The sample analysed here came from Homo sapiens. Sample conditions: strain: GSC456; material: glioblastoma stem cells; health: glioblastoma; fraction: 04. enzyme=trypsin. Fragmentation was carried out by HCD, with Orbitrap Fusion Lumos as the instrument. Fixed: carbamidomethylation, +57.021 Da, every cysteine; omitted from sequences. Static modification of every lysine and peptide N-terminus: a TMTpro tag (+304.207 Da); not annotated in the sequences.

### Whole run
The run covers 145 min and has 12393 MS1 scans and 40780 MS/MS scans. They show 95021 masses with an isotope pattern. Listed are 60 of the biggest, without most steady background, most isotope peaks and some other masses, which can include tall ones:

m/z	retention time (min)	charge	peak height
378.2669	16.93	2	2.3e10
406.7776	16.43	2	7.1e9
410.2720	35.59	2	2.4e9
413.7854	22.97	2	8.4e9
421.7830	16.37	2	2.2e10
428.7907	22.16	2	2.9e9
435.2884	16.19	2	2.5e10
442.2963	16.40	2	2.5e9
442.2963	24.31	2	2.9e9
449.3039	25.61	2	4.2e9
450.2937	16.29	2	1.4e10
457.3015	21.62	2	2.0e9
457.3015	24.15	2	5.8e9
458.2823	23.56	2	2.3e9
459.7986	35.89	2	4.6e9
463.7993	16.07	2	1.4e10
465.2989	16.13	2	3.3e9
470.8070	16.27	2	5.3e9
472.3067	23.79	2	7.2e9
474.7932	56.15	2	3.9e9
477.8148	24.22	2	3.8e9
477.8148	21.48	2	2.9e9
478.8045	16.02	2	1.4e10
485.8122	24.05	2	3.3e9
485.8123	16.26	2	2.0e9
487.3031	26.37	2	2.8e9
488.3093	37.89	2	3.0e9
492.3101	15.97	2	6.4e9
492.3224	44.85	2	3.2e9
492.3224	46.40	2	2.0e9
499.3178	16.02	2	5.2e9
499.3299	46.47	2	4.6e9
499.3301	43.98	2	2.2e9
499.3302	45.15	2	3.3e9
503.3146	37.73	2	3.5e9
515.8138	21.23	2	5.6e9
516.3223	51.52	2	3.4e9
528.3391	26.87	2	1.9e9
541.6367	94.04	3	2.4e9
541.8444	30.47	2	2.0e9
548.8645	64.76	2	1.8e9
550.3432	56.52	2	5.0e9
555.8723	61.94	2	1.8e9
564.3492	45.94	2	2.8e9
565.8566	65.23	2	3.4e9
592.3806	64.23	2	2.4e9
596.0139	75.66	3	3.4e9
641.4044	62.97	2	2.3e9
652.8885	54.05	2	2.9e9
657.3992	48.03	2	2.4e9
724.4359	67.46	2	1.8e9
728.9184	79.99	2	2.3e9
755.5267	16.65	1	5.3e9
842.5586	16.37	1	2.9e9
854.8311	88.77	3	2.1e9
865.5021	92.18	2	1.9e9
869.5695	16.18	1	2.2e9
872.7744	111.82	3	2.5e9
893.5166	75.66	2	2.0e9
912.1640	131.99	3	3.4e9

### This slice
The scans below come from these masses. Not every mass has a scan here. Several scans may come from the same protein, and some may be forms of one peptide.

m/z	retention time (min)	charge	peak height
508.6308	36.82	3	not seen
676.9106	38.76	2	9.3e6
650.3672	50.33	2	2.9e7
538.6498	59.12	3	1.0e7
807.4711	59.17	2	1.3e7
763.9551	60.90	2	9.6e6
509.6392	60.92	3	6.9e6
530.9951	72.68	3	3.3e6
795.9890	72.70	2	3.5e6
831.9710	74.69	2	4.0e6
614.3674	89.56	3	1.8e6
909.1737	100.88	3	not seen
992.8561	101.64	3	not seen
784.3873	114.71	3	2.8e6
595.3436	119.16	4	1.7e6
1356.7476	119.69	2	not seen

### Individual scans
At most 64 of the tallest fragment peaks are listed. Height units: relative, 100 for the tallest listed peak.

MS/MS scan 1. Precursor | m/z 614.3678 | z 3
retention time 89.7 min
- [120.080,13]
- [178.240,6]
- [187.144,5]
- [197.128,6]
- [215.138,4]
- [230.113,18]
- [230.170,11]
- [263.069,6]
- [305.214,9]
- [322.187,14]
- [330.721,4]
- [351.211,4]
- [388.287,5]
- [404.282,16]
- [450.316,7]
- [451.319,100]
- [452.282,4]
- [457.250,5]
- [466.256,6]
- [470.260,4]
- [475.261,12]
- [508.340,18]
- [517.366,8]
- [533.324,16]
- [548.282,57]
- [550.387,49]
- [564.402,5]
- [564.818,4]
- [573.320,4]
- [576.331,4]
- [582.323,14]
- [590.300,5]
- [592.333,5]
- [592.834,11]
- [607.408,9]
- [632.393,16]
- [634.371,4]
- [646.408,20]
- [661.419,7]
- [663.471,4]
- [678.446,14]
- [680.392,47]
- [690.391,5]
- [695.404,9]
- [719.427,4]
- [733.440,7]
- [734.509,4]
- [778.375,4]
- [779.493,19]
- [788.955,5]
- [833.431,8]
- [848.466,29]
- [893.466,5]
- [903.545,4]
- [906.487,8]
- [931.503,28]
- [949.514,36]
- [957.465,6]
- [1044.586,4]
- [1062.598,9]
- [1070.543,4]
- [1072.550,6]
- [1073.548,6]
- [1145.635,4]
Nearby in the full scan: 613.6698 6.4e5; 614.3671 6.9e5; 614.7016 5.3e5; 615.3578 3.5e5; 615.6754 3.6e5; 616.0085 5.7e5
Peptide: VLDTDTITQVK
Confidence in the match: firm, 99%
Source protein: Plexin-B3 (PLXNB3, Q9ULL4)
Peak labels:
TI-CO internal: 187.144
TI-H2O internal: 197.128
TI internal: 215.138
TQ internal: 230.113
whole tag: 305.214
b1: 404.282
y1: 451.319
b2: 517.366
y2: 550.387
b3: 632.393
y3-NH3: 661.419
y3: 678.446
b4: 733.440
y4: 779.493
b5: 848.466
b6-H2O: 931.503
b6: 949.514
b7-H2O: 1044.586
b7: 1062.598
b8-H2O: 1145.635

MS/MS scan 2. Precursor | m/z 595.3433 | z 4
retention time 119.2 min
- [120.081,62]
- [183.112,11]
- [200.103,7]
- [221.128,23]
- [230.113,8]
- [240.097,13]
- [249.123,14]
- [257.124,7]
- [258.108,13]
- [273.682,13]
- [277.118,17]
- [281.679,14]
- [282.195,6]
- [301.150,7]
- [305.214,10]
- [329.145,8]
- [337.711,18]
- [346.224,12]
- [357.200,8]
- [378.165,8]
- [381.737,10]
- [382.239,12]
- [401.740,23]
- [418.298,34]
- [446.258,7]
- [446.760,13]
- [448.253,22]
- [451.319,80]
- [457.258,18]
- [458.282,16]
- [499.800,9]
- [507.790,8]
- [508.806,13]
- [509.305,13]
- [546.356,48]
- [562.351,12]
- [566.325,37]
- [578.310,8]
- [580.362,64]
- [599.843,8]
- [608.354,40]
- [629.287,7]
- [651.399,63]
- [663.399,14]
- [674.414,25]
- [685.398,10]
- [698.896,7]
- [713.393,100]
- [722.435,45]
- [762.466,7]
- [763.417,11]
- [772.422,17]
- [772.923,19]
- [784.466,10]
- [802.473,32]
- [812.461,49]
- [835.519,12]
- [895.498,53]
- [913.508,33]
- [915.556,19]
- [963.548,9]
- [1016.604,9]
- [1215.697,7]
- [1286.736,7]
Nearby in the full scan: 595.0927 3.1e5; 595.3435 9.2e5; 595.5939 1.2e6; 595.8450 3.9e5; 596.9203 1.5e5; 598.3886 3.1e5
Peptide: LQQQLTQAAQELAAEK
Confidence in the match: firm, 99%
Source protein: Early endosome antigen 1 (EEA1, Q15075)
Peak labels:
y2-H2O²⁺: 281.679
TQA internal: 301.150
whole tag: 305.214
AQE internal: 329.145
b1: 418.298
y1: 451.319
b2: 546.356
y2-H2O: 562.351
y2: 580.362
y3: 651.399
b3: 674.414
y4: 722.435
b4-H2O: 784.466
b4: 802.473
y5: 835.519
b5: 915.556
b6: 1016.604
b8: 1215.697
b9: 1286.736

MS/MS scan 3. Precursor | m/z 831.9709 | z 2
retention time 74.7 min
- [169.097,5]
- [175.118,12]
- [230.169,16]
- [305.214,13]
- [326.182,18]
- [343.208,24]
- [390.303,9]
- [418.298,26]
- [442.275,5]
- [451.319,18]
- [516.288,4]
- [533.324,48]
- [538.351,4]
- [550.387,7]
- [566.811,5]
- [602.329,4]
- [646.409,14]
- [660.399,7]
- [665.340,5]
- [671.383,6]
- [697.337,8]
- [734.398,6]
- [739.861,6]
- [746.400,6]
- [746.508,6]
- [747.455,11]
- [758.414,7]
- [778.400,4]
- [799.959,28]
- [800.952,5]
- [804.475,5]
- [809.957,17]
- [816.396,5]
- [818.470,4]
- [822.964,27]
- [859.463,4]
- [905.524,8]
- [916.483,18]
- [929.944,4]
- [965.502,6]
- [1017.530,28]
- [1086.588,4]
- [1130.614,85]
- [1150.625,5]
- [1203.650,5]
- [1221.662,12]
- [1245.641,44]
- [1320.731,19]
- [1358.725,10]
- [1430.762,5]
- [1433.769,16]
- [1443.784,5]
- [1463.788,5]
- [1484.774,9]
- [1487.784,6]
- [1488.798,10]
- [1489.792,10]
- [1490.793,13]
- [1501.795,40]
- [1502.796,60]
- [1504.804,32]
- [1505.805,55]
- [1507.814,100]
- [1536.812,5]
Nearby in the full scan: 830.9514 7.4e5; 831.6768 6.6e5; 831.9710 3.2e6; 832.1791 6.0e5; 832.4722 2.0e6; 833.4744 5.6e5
Peptide: LDLTGTSGTAVPAR
Confidence in the match: firm, 99%
Source protein: Heat shock 70 kDa protein 12A (HSPA12A, O43301)
Peak labels:
PA internal: 169.097
y1: 175.118
whole tag: 305.214
y3-NH3: 326.182
y3: 343.208
a1: 390.303
b1: 418.298
y4: 442.275
b2: 533.324
b3: 646.409
y7: 671.383
b4: 747.455
y8: 758.414
b5: 804.475
parent-H2O²⁺: 822.964
y9: 859.463
b6: 905.524
y10: 916.483
y11: 1017.530
y12: 1130.614
b9: 1150.625
b10-H2O: 1203.650
b10: 1221.662
y13: 1245.641
b11: 1320.731

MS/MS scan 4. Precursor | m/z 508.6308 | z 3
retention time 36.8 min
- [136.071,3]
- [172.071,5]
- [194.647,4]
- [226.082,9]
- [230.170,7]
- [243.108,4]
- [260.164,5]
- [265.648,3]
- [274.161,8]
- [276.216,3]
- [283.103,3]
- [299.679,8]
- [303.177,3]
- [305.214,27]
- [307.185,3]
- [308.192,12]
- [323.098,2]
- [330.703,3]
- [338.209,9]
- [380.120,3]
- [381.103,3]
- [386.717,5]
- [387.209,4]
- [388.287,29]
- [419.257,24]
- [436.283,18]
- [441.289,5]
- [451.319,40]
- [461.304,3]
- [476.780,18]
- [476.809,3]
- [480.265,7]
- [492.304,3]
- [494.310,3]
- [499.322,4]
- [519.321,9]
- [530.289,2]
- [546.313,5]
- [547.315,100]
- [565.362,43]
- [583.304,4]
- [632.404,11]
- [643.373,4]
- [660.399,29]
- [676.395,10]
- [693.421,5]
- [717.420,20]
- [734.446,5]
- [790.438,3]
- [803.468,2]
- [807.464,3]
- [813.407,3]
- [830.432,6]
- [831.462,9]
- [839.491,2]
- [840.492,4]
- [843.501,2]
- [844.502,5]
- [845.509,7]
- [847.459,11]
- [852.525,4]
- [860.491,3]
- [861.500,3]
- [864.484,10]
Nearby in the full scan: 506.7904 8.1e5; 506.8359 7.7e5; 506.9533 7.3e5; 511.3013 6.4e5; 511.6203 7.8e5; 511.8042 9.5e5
Peptide: NQIGNQNK
Confidence in the match: firm, 99%
Source protein: Early endosome antigen 1 (EEA1, Q15075)
Peak labels:
GN internal: 172.071
NQ internal: 243.108
whole tag: 305.214
b1: 419.257
y1: 451.319
a2: 519.321
b2-NH3: 530.289
b2: 547.315
y2: 565.362
a3: 632.404
b3-NH3: 643.373
b3: 660.399
y3-NH3: 676.395
y3: 693.421
b4: 717.420
y4-NH3: 790.438
a5: 803.468
y4: 807.464
b5: 831.462
y5-NH3: 847.459
y5: 864.484

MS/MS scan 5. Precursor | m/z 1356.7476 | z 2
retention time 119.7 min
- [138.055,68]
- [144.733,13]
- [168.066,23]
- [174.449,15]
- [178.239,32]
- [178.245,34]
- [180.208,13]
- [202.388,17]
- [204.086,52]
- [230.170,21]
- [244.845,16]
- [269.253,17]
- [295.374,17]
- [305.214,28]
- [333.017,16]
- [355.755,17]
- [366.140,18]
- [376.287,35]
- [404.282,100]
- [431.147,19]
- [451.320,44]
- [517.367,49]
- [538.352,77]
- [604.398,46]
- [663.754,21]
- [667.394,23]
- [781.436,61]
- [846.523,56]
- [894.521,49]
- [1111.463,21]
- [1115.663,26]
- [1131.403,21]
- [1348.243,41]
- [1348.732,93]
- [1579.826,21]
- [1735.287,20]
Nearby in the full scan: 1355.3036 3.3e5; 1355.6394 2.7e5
Peptide: VLSLETSVNELNSQLNESK
Confidence in the match: firm, 99%
Source protein: Early endosome antigen 1 (EEA1, Q15075)
Peak labels:
whole tag: 305.214
a1: 376.287
b1: 404.282
y1: 451.320
b2: 517.367
y2: 538.352
b3: 604.398
y3: 667.394
y4: 781.436
b5: 846.523
y5: 894.521
b8-H2O: 1115.663
parent-NH3²⁺: 1348.243
y11: 1579.826

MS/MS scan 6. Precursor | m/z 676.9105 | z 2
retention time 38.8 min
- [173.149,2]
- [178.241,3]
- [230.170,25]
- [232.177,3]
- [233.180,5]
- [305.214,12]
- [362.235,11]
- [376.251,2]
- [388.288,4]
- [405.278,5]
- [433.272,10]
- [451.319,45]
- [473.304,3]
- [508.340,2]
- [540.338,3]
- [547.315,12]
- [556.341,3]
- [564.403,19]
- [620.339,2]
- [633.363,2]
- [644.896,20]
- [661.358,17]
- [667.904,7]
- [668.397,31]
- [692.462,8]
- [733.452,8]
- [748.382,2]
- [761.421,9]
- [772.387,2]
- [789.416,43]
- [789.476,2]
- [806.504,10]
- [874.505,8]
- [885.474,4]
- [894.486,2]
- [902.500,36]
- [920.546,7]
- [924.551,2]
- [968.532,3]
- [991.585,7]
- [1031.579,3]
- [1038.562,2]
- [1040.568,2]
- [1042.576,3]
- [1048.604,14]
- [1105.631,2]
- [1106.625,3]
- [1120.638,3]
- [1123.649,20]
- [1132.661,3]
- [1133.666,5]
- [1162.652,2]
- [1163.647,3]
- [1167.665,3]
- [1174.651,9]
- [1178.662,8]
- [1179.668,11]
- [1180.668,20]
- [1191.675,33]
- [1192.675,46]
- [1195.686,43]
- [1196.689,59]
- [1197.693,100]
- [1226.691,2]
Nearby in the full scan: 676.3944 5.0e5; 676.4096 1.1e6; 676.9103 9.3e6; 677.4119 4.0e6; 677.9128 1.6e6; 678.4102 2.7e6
Peptide: GANNQIK
Confidence in the match: firm, 99%
Source protein: Cell division cycle protein 27 homolog (CDC27, P30260)
Peak labels:
whole tag: 305.214
b1: 362.235
a2: 405.278
b2: 433.272
y1: 451.319
b3: 547.315
y2: 564.403
a4: 633.363
b4: 661.358
parent-H2O²⁺: 667.904
parent-NH3²⁺: 668.397
y3: 692.462
a5: 761.421
b5-NH3: 772.387
b5: 789.416
y4-NH3: 789.476
y4: 806.504
a6: 874.505
b6-NH3: 885.474
b6: 902.500
y5: 920.546
y6: 991.585

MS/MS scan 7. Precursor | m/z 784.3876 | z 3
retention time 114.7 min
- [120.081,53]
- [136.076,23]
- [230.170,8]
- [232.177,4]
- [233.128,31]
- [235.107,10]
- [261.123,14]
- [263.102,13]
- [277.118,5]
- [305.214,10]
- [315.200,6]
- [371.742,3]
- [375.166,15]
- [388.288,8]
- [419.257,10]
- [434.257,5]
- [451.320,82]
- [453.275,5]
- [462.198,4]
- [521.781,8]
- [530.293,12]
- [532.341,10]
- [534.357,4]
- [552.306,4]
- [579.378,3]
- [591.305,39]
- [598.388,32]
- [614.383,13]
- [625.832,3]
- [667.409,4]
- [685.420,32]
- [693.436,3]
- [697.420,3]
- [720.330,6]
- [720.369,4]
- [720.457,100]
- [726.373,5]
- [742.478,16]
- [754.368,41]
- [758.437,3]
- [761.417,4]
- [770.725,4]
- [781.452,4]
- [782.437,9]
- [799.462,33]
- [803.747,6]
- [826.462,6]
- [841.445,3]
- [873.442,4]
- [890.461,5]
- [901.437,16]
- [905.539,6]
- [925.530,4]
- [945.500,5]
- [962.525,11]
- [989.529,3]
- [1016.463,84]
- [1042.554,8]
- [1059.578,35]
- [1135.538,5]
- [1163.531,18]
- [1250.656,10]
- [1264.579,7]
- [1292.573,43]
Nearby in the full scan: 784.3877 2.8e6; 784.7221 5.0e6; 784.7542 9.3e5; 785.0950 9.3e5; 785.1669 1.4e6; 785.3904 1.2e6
Peptide: none found

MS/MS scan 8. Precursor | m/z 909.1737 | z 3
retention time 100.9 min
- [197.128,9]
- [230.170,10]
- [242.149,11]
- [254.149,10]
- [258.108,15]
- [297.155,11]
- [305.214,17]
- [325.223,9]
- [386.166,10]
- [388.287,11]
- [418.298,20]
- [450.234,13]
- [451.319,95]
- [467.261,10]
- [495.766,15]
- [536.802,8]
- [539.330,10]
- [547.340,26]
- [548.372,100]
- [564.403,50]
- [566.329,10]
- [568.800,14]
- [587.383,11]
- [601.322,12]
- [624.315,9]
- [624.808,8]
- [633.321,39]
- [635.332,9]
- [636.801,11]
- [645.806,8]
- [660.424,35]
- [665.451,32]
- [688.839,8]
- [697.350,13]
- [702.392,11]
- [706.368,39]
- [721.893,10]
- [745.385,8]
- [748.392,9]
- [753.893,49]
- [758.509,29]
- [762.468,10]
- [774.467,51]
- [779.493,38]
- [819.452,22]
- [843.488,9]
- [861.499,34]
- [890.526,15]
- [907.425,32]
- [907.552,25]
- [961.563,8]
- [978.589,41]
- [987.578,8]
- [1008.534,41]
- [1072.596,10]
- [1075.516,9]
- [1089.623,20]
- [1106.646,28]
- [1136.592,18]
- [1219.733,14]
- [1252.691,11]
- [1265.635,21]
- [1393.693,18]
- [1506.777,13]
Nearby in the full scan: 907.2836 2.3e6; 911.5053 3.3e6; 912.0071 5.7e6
Peptide: LELNSM[+15.9949]QEQLIQAQNTLK
Confidence in the match: firm, 99%
Source protein: Early endosome antigen 1 (EEA1, Q15075)
Peak labels:
QL internal: 242.149
QE internal: 258.108
whole tag: 305.214
QEQ internal: 386.166
b1: 418.298
y1: 451.319
b2: 547.340
y2: 564.403
b3: 660.424
y3: 665.451
y4-NH3: 762.468
b4: 774.467
y4: 779.493
b5-H2O: 843.488
b5: 861.499
y5-NH3: 890.526
y5: 907.552
y6-NH3: 961.563
y6: 978.589
b6: 1008.534
b7-CH4SO: 1072.596
y7-NH3: 1089.623
y7: 1106.646
b7: 1136.592
y8: 1219.733
b8: 1265.635
b9: 1393.693
b10: 1506.777

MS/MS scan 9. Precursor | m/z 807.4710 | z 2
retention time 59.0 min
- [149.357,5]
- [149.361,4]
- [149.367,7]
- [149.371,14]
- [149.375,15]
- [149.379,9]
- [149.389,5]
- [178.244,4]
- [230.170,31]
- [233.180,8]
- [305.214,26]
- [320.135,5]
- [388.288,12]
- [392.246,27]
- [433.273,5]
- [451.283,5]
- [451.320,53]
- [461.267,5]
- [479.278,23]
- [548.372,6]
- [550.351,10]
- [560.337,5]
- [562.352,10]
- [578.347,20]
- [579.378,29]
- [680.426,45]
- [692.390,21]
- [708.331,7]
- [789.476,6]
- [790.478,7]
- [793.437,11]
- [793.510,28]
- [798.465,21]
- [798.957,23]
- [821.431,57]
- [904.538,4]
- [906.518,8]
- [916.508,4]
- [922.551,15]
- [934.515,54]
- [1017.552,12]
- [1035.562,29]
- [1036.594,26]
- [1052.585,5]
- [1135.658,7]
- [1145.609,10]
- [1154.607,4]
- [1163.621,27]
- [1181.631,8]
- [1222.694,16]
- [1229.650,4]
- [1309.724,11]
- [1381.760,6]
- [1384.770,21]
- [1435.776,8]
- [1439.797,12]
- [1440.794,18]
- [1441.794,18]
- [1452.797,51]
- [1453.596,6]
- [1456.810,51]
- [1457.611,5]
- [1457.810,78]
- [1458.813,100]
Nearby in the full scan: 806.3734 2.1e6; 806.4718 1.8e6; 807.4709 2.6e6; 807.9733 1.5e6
Peptide: SSVNELTQK
Confidence in the match: firm, 99%
Source protein: Early endosome antigen 1 (EEA1, Q15075)
Peak labels:
whole tag: 305.214
b1: 392.246
a2: 451.283
y1: 451.320
b2-H2O: 461.267
b2: 479.278
a3: 550.351
b3-H2O: 560.337
y2-NH3: 562.352
b3: 578.347
y2: 579.378
y3: 680.426
b4: 692.390
a5: 793.437
y4: 793.510
parent-H2O²⁺: 798.465
parent-NH3²⁺: 798.957
b5: 821.431
y5-H2O: 904.538
a6: 906.518
b6-H2O: 916.508
y5: 922.551
b6: 934.515
b7-H2O: 1017.552
b7: 1035.562
y6: 1036.594
y7: 1135.658
b8-H2O: 1145.609
b8: 1163.621
y8: 1222.694

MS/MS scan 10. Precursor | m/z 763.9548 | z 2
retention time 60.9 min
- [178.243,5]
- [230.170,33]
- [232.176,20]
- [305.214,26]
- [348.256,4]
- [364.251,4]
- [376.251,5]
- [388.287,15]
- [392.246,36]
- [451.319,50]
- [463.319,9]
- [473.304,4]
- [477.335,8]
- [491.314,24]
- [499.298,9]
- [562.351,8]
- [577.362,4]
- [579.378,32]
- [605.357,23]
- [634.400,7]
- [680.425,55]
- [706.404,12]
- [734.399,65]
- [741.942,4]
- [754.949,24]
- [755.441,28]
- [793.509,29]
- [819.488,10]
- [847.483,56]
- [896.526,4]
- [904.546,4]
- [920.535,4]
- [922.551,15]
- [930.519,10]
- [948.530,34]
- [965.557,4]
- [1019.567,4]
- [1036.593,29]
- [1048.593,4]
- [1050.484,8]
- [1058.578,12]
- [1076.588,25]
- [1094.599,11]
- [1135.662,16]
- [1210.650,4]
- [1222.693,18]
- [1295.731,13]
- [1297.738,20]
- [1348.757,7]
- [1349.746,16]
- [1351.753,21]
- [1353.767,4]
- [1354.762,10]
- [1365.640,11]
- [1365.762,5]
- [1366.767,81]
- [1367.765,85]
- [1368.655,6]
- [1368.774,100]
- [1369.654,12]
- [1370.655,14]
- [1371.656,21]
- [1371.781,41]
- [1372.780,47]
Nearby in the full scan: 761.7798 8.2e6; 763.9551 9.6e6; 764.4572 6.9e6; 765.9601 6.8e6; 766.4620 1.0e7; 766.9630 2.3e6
Relative to scan 9, the neutral mass is about 87.03 Da lighter. The peaks in common include scan 9's b1, y1, y2, y3, y4, y5, y6 and y7. Shifted by that mass: that scan's b3 to 491.314 (b2 here), b4 to 605.357 (b3 here), b5 to 734.399 (b4 here), b6 to 847.483 (b5 here), b7 to 948.530 (b6 here).
Peptide: SVNELTQK
Confidence in the match: firm, 99%
Source protein: Early endosome antigen 1 (EEA1, Q15075)
Peak labels:
whole tag: 305.214
a1: 364.251
b1: 392.246
y1: 451.319
a2: 463.319
b2-H2O: 473.304
b2: 491.314
y2-NH3: 562.351
a3: 577.362
y2: 579.378
b3: 605.357
y3: 680.425
a4: 706.404
b4: 734.399
parent-H2O²⁺: 754.949
parent-NH3²⁺: 755.441
y4: 793.509
a5: 819.488
b5: 847.483
y5-H2O: 904.546
a6: 920.535
y5: 922.551
b6-H2O: 930.519
b6: 948.530
y6-NH3: 1019.567
y6: 1036.593
a7: 1048.593
b7-H2O: 1058.578
b7: 1076.588
y7: 1135.662

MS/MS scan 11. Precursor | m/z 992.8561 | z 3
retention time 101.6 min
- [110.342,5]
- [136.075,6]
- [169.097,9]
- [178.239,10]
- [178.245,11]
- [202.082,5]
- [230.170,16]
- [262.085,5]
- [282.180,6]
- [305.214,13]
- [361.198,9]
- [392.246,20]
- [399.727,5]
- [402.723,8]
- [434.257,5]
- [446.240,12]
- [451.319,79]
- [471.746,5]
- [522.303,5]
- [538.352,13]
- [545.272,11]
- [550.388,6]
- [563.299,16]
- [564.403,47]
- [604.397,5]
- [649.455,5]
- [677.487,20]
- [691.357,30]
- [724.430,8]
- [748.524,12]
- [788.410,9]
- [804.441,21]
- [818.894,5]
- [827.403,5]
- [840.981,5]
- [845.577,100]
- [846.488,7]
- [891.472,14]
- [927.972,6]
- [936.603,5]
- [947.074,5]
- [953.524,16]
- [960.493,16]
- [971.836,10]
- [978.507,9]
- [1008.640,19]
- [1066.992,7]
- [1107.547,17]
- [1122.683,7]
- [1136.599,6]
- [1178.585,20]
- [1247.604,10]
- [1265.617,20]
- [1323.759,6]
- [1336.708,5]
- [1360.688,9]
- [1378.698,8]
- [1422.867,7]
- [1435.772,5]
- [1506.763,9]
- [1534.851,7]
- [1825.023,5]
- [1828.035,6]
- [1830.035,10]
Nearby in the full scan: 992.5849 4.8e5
Peptide: SPSDISSEASLQM[+15.9949]NSNYPALLK
Confidence in the match: firm, 99%
Source protein: Voltage-dependent calcium channel gamma-5 subunit (CACNG5, Q9UF02)
Peak labels:
imm. Y: 136.075
PA internal: 169.097
NS internal: 202.082
M[+15.9949]N internal: 262.085
PAL internal: 282.180
whole tag: 305.214
b1: 392.246
y1: 451.319
y2: 564.403
y3: 677.487
b4: 691.357
y4: 748.524
b5: 804.441
y5: 845.577
b6: 891.472
b7-H2O: 960.493
b7: 978.507
y6: 1008.640
b8: 1107.547
y7: 1122.683
b9: 1178.585
b10-H2O: 1247.604
b10: 1265.617
y9: 1323.759
b11-H2O: 1360.688
b11: 1378.698
b12: 1506.763
y11-CH4SO: 1534.851

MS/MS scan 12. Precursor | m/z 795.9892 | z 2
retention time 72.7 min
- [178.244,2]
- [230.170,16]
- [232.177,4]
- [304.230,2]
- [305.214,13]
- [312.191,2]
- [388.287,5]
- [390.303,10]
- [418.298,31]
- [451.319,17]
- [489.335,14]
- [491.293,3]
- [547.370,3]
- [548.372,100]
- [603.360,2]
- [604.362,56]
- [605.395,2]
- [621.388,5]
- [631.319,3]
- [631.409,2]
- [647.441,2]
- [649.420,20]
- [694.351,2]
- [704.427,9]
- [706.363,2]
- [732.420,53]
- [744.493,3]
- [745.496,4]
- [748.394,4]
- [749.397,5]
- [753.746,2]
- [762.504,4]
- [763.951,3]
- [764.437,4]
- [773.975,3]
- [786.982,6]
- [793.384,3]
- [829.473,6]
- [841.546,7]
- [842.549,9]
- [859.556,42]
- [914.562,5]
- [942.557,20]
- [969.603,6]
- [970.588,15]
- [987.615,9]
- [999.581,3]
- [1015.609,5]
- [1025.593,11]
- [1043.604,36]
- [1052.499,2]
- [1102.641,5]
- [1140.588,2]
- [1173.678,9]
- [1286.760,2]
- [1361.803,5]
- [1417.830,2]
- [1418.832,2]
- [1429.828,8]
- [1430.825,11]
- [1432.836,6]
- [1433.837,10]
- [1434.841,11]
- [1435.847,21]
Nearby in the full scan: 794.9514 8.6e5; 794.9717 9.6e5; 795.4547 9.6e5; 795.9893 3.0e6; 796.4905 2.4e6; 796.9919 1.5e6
Peptide: LADQPLTPK
Confidence in the match: firm, 99%
Source protein: Ubiquitin-like protein 7 (UBL7, Q96S82)
Peak labels:
whole tag: 305.214
PLT internal: 312.191
a1: 390.303
b1: 418.298
y1: 451.319
b2: 489.335
y2: 548.372
b3: 604.362
y3-H2O: 631.409
y3: 649.420
a4: 704.427
b4: 732.420
y4-H2O: 744.493
y4: 762.504
parent-H2O²⁺: 786.982
b5: 829.473
y5-H2O: 841.546
y5: 859.556
a6: 914.562
b6: 942.557
y6-H2O: 969.603
y6-NH3: 970.588
y6: 987.615
a7: 1015.609
b7-H2O: 1025.593
b7: 1043.604
y7: 1102.641
y8: 1173.678

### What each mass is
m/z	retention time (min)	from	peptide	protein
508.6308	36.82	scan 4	NQIGNQNK	EEA1
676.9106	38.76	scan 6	GANNQIK	CDC27
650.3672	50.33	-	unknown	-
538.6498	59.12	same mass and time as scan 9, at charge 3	SSVNELTQK	EEA1
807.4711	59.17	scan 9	SSVNELTQK	EEA1
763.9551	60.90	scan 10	SVNELTQK	EEA1
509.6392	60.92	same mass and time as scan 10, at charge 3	SVNELTQK	EEA1
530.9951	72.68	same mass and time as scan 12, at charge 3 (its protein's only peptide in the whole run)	LADQPLTPK	UBL7 (rests on one peptide)
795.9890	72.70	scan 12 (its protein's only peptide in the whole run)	LADQPLTPK	UBL7 (rests on one peptide)
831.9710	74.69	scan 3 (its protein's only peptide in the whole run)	LDLTGTSGTAVPAR	HSPA12A (rests on one peptide)
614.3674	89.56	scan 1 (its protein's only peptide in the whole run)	VLDTDTITQVK	PLXNB3 (rests on one peptide)
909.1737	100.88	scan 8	LELNSM[+15.9949]QEQLIQAQNTLK	EEA1
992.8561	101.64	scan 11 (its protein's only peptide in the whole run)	SPSDISSEASLQM[+15.9949]NSNYPALLK	CACNG5 (rests on one peptide)
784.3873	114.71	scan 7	unknown	-
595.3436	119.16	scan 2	LQQQLTQAAQELAAEK	EEA1
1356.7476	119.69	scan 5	VLSLETSVNELNSQLNESK	EEA1

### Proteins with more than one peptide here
- Scans 2, 4, 5, 8, 9 and 10: 6 peptides of Early endosome antigen 1 (EEA1, Q15075). These scans cover residues 295-303, 616-634, 931-948, 996-1011 and 1068-1075 of its 1411 residues.